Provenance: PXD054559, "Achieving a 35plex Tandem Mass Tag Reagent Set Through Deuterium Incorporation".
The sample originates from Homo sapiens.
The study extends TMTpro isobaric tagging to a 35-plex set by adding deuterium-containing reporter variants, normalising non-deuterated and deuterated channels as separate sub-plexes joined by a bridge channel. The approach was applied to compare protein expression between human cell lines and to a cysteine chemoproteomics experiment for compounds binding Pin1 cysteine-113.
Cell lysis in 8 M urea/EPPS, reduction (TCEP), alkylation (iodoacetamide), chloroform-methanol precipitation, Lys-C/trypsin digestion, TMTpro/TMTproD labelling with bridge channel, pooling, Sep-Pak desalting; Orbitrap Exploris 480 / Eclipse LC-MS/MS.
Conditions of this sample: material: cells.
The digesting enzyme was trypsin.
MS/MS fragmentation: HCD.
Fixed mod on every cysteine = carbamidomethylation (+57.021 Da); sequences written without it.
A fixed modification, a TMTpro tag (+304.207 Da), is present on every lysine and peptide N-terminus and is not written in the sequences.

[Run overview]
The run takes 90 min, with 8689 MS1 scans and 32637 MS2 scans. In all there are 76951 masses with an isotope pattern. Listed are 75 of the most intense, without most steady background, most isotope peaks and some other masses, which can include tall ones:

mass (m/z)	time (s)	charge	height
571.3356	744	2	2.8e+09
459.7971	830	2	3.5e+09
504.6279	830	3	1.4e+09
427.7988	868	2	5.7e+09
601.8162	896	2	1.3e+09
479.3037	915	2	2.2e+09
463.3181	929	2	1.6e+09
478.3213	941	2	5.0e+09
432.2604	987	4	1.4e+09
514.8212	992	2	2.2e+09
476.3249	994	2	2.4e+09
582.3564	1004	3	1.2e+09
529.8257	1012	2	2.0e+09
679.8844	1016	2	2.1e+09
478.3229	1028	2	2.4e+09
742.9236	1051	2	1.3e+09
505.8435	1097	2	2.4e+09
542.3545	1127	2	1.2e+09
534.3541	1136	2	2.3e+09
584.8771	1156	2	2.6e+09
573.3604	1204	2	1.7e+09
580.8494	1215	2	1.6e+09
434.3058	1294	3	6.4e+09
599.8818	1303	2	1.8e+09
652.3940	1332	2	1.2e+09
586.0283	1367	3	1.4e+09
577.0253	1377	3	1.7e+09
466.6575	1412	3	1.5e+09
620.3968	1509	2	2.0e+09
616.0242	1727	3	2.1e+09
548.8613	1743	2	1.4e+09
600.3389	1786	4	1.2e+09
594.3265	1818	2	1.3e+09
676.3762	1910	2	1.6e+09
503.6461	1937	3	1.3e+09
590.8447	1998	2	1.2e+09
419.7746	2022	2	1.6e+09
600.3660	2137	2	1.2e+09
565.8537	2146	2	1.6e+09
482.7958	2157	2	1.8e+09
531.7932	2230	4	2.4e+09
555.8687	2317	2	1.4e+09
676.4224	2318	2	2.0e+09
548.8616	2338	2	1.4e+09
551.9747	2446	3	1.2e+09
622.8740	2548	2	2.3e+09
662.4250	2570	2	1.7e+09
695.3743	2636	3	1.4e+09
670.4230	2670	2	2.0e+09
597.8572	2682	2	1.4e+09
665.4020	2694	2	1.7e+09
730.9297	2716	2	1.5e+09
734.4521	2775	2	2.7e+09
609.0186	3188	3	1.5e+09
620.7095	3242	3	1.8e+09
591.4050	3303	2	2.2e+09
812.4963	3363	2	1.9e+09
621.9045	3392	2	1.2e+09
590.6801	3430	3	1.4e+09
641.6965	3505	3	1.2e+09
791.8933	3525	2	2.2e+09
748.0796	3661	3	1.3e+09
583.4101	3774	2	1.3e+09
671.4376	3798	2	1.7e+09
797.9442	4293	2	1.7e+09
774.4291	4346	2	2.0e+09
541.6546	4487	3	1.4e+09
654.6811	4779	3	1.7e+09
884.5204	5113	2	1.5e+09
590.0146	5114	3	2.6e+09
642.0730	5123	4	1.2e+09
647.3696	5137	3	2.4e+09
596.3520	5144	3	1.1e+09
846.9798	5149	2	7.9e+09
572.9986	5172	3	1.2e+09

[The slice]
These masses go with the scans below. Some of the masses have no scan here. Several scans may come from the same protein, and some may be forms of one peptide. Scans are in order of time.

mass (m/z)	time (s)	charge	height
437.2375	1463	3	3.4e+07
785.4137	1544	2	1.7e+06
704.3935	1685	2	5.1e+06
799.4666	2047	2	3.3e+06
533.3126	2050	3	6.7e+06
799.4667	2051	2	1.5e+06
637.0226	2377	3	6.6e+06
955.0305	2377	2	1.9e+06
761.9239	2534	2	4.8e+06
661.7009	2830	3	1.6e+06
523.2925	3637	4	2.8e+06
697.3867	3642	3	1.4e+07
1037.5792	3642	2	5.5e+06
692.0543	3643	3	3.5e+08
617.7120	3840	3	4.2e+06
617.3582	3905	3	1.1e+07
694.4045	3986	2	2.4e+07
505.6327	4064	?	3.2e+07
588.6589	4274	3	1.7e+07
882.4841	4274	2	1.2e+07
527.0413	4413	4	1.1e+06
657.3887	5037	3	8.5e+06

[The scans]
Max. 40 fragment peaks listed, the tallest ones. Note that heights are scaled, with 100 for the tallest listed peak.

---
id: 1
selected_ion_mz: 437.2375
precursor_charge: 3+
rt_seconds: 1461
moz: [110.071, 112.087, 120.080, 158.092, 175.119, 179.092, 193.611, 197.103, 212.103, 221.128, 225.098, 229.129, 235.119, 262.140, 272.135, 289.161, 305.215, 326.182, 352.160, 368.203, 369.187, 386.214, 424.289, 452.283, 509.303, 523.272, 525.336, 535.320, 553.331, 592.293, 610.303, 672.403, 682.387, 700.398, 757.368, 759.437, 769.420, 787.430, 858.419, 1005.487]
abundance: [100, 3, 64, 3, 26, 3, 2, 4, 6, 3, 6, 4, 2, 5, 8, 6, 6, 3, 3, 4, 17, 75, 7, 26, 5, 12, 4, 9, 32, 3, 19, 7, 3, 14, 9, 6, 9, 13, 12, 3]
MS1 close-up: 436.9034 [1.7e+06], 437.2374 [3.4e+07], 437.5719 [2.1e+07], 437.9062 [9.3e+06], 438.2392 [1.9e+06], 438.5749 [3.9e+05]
What each peak is: {"y1 +R": 175.119, "y2 +N": 289.161, "y3 +P": 386.214, "y3(2+)": 193.611, "y4 +H": 523.272, "y4(2+)": 262.140, "y5 +S": 610.303, "y6 +F": 757.368, "y7 +T": 858.419, "b1 +F": 452.283, "b2 +T": 553.331, "b3 +F": 700.398, "b4 +S": 787.430, "y1-NH3": 158.092, "y2-NH3": 272.135, "y3-H2O": 368.203, "y3-NH3": 369.187, "y5-H2O": 592.293, "b2-H2O": 535.320, "b3-H2O": 682.387, "b4-H2O": 769.420, "a1": 424.289, "a2": 525.336, "a3": 672.403, "a4": 759.437, "internal SH-CO": 197.103, "internal PN": 212.103, "internal SH": 225.098, "internal HP": 235.119, "imm(H)": 110.071, "imm(R-NH3)": 112.087, "imm(F)": 120.080, "intact tag": 305.215}
Interpretation: FTFSHPNR - almost certain

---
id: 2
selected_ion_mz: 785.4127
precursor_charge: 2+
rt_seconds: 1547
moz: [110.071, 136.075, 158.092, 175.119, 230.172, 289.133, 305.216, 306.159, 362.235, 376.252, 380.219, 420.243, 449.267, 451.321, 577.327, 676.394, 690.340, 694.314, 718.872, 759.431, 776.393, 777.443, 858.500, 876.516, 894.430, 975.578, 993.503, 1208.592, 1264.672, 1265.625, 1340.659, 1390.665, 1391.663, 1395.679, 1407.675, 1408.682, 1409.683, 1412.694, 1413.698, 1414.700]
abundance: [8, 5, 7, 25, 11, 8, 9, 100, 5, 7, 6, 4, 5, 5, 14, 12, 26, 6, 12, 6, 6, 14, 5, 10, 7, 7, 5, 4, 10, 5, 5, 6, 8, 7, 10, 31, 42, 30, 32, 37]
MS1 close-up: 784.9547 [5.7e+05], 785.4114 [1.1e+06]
What each peak is: {"y1 +R": 175.119, "y2 +M": 306.159, "y6": 694.314, "y8 +TV": 894.430, "y9 +V": 993.503, "y11 +SQ": 1208.592, "b1 +G": 362.235, "b2 +S": 449.267, "b3 +Q": 577.327, "b4 +V": 676.394, "b5 +T": 777.443, "b6 +V": 876.516, "b7 +V": 975.578, "b10 +SSD": 1264.672, "y1-NH3": 158.092, "y2-NH3": 289.133, "b5-H2O": 759.431, "b6-H2O": 858.500, "intact tag": 305.216}
Interpretation: GSQVTVVSSDMR - almost certain

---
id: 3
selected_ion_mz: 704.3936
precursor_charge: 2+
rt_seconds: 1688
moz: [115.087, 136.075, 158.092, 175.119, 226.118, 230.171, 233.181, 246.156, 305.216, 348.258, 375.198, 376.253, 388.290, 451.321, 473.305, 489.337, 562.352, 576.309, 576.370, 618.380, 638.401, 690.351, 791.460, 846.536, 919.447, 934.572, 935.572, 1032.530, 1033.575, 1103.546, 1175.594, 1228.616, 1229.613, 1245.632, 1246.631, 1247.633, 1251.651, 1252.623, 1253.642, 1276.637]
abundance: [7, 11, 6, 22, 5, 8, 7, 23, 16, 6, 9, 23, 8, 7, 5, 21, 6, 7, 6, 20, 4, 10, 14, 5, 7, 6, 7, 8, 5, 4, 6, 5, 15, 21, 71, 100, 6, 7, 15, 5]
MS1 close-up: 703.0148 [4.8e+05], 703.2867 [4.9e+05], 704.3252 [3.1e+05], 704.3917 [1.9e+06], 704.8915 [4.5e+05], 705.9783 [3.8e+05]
What each peak is: {"y1 +R": 175.119, "y2 +A": 246.156, "y3 +E": 375.198, "y8": 919.447, "y9 +L": 1032.530, "b1 +A": 376.253, "b2 +L": 489.337, "b3 +S": 576.370, "b5 +SQ": 791.460, "b7 +LE": 1033.575, "y1-NH3": 158.092, "a1": 348.258, "intact tag": 305.216}
Interpretation: ALSSQLEEAR - almost certain

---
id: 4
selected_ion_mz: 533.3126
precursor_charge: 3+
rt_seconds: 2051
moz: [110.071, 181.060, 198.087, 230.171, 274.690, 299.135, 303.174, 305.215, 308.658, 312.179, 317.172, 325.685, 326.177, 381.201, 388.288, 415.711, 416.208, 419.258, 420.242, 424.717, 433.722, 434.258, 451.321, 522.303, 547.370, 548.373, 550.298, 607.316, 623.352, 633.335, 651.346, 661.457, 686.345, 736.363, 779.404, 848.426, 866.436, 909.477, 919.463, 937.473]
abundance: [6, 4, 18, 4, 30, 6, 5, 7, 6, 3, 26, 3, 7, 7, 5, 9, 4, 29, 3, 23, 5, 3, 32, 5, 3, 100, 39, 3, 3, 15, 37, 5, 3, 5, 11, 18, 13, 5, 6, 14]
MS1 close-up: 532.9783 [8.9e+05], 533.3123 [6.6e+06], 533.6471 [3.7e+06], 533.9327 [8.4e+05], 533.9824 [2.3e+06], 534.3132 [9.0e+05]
What each peak is: {"y1 +K": 451.321, "y2 +P": 548.373, "y2(2+)": 274.690, "y3 +L": 661.457, "b1 +N": 419.258, "b2 +M": 550.298, "b3 +T": 651.346, "b4 +Q": 779.404, "b5 +S": 866.436, "b6 +A": 937.473, "b3-H2O": 633.335, "b5-H2O": 848.426, "b6-H2O": 919.463, "a2": 522.303, "a3": 623.352, "a6": 909.477, "intact tag": 305.215}
Interpretation: NMTQSALPK - almost certain

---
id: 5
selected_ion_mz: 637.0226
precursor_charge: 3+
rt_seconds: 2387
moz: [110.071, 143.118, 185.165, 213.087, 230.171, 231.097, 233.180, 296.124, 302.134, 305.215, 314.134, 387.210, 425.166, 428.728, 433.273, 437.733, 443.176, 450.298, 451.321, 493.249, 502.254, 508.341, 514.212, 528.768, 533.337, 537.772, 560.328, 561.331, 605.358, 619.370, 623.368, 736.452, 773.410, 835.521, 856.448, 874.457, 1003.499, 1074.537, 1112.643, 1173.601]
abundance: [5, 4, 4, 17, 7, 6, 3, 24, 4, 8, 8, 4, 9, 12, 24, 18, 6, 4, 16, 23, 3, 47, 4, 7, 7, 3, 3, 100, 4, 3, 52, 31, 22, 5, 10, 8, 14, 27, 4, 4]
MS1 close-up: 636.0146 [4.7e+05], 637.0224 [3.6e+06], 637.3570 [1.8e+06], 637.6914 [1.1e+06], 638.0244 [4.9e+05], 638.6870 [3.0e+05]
What each peak is: {"y1 +K": 451.321, "y2 +G": 508.341, "y3 +N[Deamidated]": 623.368, "y4 +L": 736.452, "y5 +V": 835.521, "b1 +Q": 433.273, "b2 +Q": 561.331, "b4 +PD": 773.410, "b5 +T": 874.457, "b6 +E": 1003.499, "b7 +A": 1074.537, "b8 +V": 1173.601, "y3-H2O": 605.358, "b5-H2O": 856.448, "a2": 533.337, "internal PD": 213.087, "internal TE": 231.097, "internal PDT-H2O": 296.124, "internal TEA": 302.134, "internal PDT": 314.134, "internal PDTE": 443.176, "internal PDTEA": 514.212, "intact tag": 305.215}
Interpretation: QQPDTEAVLN[Deamidated]GK - almost certain

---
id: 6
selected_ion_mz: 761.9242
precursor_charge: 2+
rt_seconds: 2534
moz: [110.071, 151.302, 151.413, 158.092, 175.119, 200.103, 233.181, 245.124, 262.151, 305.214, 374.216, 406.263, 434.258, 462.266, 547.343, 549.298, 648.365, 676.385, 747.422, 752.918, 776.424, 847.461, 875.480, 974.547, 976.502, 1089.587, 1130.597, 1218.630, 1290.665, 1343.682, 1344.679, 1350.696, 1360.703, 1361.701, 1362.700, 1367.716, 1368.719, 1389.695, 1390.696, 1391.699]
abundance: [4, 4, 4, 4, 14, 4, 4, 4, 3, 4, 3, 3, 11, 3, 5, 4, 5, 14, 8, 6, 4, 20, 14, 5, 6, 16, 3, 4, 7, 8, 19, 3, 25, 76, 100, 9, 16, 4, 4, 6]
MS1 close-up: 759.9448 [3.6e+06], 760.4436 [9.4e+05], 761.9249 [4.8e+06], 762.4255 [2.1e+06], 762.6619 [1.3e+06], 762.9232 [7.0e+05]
What each peak is: {"y1 +R": 175.119, "y2 +S": 262.151, "y4 +SL": 462.266, "y5 +S": 549.298, "y6 +V": 648.365, "y7 +Q": 776.424, "y8 +A": 847.461, "y9 +E": 976.502, "y10 +L": 1089.587, "b1 +E": 434.258, "b2 +L": 547.343, "b3 +E": 676.385, "b4 +A": 747.422, "b5 +Q": 875.480, "b6 +V": 974.547, "y1-NH3": 158.092, "y2-NH3": 245.124, "b8-H2O": 1130.597, "a1": 406.263, "p-H2O(2+)": 752.918, "intact tag": 305.214}
Interpretation: ELEAQVSSLSR - almost certain

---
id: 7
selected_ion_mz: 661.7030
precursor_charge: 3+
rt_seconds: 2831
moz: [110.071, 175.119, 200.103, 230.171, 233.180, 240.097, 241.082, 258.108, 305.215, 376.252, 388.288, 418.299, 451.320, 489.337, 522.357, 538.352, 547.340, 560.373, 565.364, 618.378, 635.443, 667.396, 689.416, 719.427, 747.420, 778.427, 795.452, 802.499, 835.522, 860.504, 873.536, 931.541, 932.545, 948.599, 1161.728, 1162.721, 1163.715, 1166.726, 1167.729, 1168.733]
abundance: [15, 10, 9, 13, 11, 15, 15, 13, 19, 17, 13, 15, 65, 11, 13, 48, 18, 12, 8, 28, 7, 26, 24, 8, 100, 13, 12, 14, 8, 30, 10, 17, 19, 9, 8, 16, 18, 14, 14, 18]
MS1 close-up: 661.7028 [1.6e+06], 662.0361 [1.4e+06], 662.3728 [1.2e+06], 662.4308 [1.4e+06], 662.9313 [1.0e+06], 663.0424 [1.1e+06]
What each peak is: {"y1 +K": 451.320, "y2 +S": 538.352, "y3 +E": 667.396, "y4 +Q": 795.452, "b1 +L": 418.299, "b2 +E": 547.340, "b3 +A": 618.378, "b4 +E": 747.420, "b5 +L": 860.504, "b6 +A": 931.541, "y4-NH3": 778.427, "a4": 719.427, "internal AQ": 200.103, "internal QE-H2O": 240.097, "internal QE": 258.108, "intact tag": 305.215, "b6 M+1": 932.545}
Interpretation: LEAELAQEQESK - almost certain

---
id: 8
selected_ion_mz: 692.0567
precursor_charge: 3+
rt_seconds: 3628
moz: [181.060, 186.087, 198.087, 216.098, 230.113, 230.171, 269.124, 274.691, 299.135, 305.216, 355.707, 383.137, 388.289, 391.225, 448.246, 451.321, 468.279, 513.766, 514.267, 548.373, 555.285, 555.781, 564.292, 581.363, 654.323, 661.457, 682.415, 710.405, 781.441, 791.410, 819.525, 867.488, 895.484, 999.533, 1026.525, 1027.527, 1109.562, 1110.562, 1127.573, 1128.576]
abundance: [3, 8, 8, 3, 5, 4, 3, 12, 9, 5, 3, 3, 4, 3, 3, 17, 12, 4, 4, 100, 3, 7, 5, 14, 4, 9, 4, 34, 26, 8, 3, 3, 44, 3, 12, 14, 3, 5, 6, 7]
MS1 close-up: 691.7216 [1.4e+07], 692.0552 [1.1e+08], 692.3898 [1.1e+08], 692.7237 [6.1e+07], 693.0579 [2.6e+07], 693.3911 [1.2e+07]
Against scan 4, this peptide measures about 476.23 Da heavier. Recurring here: that scan's y1, y2, y2(2+) and y3. Shifted by that mass: that scan's b1 to 895.484 (b5 here), b2 to 1026.525 (b6 here), b3 to 1127.573 (b7 here).
What each peak is: {"y1 +K": 451.321, "y2 +P": 548.373, "y2(2+)": 274.691, "y3 +L": 661.457, "y5 +SA": 819.525, "b1 +Y": 468.279, "b2 +L": 581.363, "b3 +E": 710.405, "b4 +A": 781.441, "b5 +N": 895.484, "b6 +M": 1026.525, "b7 +T": 1127.573, "b7-H2O": 1109.562, "a3": 682.415, "a5": 867.488, "internal AN": 186.087, "internal QS-H2O": 198.087, "internal QS": 216.098, "internal TQ": 230.113, "intact tag": 305.216, "b6 M+1": 1027.527, "b7-H2O M+1": 1110.562, "b7 M+1": 1128.576}
Interpretation: YLEANMTQSALPK - almost certain

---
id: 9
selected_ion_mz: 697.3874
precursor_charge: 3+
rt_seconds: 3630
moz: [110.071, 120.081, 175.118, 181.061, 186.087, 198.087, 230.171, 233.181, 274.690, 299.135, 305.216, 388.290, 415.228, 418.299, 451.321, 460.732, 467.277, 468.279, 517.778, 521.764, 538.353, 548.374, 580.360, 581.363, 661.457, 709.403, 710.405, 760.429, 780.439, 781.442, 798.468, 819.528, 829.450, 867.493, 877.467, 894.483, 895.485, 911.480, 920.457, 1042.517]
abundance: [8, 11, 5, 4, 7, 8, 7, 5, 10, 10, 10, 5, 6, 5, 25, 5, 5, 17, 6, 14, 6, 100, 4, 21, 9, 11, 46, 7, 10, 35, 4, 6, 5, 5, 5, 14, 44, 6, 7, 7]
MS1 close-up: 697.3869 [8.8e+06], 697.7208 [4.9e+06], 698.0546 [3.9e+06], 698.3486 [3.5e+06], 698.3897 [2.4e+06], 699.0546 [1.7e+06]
Relative to scan 8, this peptide measures about 15.99 Da heavier. Shared peaks include that scan's b3, b4, b5, y1, y2, y2(2+), y3 and y5. Shifted by that mass: scan 8's b6 to 1042.517.
What each peak is: {"y1 +K": 451.321, "y2 +P": 548.374, "y2(2+)": 274.690, "y3 +L": 661.457, "y5 +SA": 819.528, "b1 +Y": 468.279, "b2 +L": 581.363, "b3 +E": 710.405, "b4 +A": 781.442, "b5 +N": 895.485, "b6 +M[Oxidation]": 1042.517, "b5-H2O": 877.467, "a5": 867.493, "internal AN": 186.087, "intact tag": 305.216}
Interpretation: YLEANM[Oxidation]TQSALPK - almost certain

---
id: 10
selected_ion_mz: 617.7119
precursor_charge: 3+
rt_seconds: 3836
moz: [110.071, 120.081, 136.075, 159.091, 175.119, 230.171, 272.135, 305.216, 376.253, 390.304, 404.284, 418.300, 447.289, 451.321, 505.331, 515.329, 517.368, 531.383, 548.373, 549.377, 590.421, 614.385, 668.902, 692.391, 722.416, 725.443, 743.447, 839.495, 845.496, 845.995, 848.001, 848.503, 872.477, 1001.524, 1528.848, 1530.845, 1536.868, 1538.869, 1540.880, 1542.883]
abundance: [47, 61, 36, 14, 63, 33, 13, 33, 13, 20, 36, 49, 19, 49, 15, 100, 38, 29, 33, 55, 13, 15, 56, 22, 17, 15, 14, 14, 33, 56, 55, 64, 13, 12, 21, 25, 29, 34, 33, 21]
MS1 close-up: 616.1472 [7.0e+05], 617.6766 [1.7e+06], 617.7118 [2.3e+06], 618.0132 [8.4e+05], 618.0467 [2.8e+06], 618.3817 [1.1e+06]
What each peak is: {"y1 +R": 175.119, "y4 +LLN": 515.329, "y6 +ID": 743.447, "y7 +E": 872.477, "y8 +E": 1001.524, "b1 +L": 418.300, "b6(2+)": 668.902, "b7(2+) +L": 725.443, "y2-NH3": 272.135, "a1": 390.304, "intact tag": 305.216}
Interpretation: LKEEIDLLNR - almost certain

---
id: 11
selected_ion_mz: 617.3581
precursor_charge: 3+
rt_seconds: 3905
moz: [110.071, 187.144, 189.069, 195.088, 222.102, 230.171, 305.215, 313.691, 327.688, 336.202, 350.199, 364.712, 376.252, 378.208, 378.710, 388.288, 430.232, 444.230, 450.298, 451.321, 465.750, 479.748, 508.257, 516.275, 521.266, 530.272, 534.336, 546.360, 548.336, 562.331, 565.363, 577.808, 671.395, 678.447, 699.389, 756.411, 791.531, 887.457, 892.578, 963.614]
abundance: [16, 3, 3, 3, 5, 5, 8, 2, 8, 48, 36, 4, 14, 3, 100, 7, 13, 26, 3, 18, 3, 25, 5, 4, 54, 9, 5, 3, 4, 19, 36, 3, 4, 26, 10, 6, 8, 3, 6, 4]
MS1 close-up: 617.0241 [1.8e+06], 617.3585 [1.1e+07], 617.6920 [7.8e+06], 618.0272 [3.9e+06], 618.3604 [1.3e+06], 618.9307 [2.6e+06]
What each peak is: {"y1 +K": 451.321, "y2 +N": 565.363, "y3 +L": 678.447, "y4 +L": 791.531, "y5 +T": 892.578, "y6 +A": 963.614, "b1 +A": 376.252, "b2 +W": 562.331, "b3 +H": 699.389, "b3(2+)": 350.199, "b4 +G": 756.411, "b4(2+)": 378.710, "b5 +M": 887.457, "b5(2+)": 444.230, "b6(2+) +A": 479.748, "b7(2+) +T": 530.272, "y2-NH3": 548.336, "b7-H2O(2+)": 521.266, "b8-H2O(2+)": 577.808, "a2": 534.336, "a3": 671.395, "internal GM": 189.069, "internal HG": 195.088, "imm(H)": 110.071, "intact tag": 305.215}
Interpretation: AWHGMATLLNK - almost certain

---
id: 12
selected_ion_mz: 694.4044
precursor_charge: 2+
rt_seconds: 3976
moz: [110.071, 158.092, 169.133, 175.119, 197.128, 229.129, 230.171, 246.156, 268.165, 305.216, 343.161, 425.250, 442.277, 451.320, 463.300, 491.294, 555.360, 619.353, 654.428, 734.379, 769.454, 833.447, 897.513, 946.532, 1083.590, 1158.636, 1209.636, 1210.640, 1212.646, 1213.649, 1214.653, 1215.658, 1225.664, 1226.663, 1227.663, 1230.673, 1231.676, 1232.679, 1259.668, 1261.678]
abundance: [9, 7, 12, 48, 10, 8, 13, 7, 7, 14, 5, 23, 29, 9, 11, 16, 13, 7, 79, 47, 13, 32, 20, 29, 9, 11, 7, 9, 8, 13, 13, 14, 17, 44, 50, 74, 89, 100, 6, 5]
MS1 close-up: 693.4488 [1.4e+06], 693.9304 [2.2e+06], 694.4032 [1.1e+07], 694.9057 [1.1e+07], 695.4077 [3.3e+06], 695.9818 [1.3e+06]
What each peak is: {"y1 +R": 175.119, "y2 +A": 246.156, "y4 +PV": 442.277, "y5 +L": 555.360, "y6 +V": 654.428, "y7 +D": 769.454, "y8 +Q": 897.513, "b1 +W": 491.294, "b2 +Q": 619.353, "b3 +D": 734.379, "b4 +V": 833.447, "b5 +L": 946.532, "y1-NH3": 158.092, "y2-NH3": 229.129, "y4-NH3": 425.250, "a1": 463.300, "internal PV-CO": 169.133, "internal PV": 197.128, "internal PVA": 268.165, "internal QDV": 343.161, "intact tag": 305.216}
Interpretation: WQDVLPVAR - almost certain

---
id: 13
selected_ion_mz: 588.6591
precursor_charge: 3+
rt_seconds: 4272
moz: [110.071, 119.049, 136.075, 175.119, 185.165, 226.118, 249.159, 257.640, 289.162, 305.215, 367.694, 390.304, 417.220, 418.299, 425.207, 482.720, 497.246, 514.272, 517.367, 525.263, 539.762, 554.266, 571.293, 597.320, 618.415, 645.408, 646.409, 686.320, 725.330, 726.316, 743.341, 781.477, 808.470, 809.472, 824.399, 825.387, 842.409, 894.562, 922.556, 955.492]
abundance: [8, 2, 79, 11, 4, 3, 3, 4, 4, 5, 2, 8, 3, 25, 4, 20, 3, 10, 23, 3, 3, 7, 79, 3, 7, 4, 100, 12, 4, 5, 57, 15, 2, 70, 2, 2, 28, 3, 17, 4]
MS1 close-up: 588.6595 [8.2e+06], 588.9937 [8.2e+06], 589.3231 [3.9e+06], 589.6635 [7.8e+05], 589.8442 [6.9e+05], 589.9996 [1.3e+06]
What each peak is: {"y1 +R": 175.119, "y2 +N": 289.162, "y3 +Q": 417.220, "y4 +P": 514.272, "y4(2+)": 257.640, "y5 +G": 571.293, "y6 +D": 686.320, "y7 +G": 743.341, "y8 +V": 842.409, "y9 +L": 955.492, "b1 +I": 418.299, "b2 +V": 517.367, "b3 +E": 646.409, "b4 +Y": 809.472, "b5 +L": 922.556, "y4-NH3": 497.246, "y5-NH3": 554.266, "y7-H2O": 725.330, "y7-NH3": 726.316, "y8-H2O": 824.399, "y8-NH3": 825.387, "a1": 390.304, "a3": 618.415, "a4": 781.477, "a5": 894.562, "internal PQ": 226.118, "imm(Y)": 136.075, "intact tag": 305.215}
Interpretation: IVEYLVGDGPQNR - almost certain

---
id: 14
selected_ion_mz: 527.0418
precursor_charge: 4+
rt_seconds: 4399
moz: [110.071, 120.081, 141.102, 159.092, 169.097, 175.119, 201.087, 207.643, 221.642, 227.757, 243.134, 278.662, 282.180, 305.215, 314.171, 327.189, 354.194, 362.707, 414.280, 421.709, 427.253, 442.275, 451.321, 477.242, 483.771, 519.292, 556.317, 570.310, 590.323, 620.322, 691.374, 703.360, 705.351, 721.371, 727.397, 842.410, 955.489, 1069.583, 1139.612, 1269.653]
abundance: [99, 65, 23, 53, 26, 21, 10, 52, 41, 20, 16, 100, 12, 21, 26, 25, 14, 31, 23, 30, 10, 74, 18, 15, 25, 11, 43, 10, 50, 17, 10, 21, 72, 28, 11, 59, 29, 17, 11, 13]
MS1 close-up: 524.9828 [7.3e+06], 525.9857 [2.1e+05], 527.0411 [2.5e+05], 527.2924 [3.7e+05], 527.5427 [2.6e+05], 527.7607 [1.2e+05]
What each peak is: {"y1 +R": 175.119, "y4 +SSQ": 477.242, "y5 +L": 590.323, "y6 +D": 705.351, "y7 +H": 842.410, "y7(2+)": 421.709, "y8 +L": 955.489, "y10 +AL": 1139.612, "y10(2+)": 570.310, "y12(2+) +IE": 691.374, "b1 +H": 442.275, "b1(2+)": 221.642, "b2 +N": 556.317, "b2(2+)": 278.662, "b3(2+) +P": 327.189, "b4(2+) +A": 362.707, "b6(2+) +IE": 483.771, "b7(2+) +A": 519.292, "b4-NH3(2+)": 354.194, "a1": 414.280, "internal PA-CO": 141.102, "internal PA": 169.097, "internal EA": 201.087, "internal IE": 243.134, "internal PAI": 282.180, "internal AIE": 314.171, "internal IEAL": 427.253, "imm(H)": 110.071, "intact tag": 305.215}
Interpretation: HNPAIEALLHDLSSQR - almost certain

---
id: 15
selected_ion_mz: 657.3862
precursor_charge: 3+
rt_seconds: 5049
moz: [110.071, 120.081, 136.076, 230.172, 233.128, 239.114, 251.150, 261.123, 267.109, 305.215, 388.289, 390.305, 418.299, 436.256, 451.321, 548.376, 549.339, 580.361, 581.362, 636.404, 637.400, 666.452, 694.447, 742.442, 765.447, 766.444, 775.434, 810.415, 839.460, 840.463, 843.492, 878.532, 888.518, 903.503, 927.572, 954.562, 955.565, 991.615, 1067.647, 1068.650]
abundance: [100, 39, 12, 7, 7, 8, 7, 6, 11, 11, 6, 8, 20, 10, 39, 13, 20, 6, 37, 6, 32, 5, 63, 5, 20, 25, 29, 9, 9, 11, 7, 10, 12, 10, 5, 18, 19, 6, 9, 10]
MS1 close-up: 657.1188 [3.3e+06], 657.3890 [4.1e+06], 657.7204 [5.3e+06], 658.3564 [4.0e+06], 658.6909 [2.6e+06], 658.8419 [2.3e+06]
What each peak is: {"y1 +K": 451.321, "y2 +W": 637.400, "y3 +E": 766.444, "y4 +H": 903.503, "b1 +I": 418.299, "b2 +Y": 581.362, "b3 +L": 694.447, "b5 +PY": 954.562, "b6 +L": 1067.647, "a1": 390.305, "a3": 666.452, "internal PY-CO": 233.128, "internal HE-CO": 239.114, "internal LH": 251.150, "internal PY": 261.123, "internal HE": 267.109, "imm(H)": 110.071, "imm(Y)": 136.076, "intact tag": 305.215, "b5 M+1": 955.565, "b6 M+1": 1068.650}
Interpretation: IYLPYLHEWK - almost certain

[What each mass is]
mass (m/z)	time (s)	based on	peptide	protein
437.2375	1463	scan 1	FTFSHPNR	PRMT5
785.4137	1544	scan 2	GSQVTVVSSDMR	PRMT5
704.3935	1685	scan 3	ALSSQLEEAR	CDC42BPG
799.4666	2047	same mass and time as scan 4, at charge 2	NMTQSALPK	OLA1
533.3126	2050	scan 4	NMTQSALPK	OLA1
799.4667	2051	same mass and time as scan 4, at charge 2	NMTQSALPK	OLA1
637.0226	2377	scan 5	QQPDTEAVLN[Deamidated]GK	CLNS1A
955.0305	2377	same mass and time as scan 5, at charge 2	QQPDTEAVLN[Deamidated]GK	CLNS1A
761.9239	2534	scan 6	ELEAQVSSLSR	CDC42BPG
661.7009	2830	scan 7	LEAELAQEQESK	CDC42BPG
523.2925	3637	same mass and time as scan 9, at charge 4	YLEANM[Oxidation]TQSALPK	OLA1
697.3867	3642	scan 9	YLEANM[Oxidation]TQSALPK	OLA1
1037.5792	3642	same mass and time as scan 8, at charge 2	YLEANMTQSALPK	OLA1
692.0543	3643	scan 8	YLEANMTQSALPK	OLA1
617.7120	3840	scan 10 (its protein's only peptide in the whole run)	LKEEIDLLNR	PAWR (rests on one peptide)
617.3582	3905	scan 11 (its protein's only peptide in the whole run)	AWHGMATLLNK	KLHL22 (rests on one peptide)
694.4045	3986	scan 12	WQDVLPVAR	TTC38
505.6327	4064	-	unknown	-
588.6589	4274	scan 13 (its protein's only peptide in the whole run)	IVEYLVGDGPQNR	LNPK (rests on one peptide)
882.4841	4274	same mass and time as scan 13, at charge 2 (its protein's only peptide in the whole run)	IVEYLVGDGPQNR	LNPK (rests on one peptide)
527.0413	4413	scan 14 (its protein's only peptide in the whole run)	HNPAIEALLHDLSSQR	FAM20C (rests on one peptide)
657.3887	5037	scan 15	IYLPYLHEWK	TSG101

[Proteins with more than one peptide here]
- Scans 1 and 2: 2 peptides of Protein arginine N-methyltransferase 5 (PRMT5, O14744). These scans cover residues 410-421 and 519-526 of its 637 residues.
- Scans 3, 6 and 7: 3 peptides of Serine/threonine-protein kinase MRCK gamma (CDC42BPG, Q6DT37). These scans cover residues 542-551, 556-566 and 652-663 of its 1551 residues.
- Scans 4, 8 and 9: 2 peptides of Obg-like ATPase 1 (OLA1, Q9NTK5). These scans cover residues 282-294 of its 396 residues.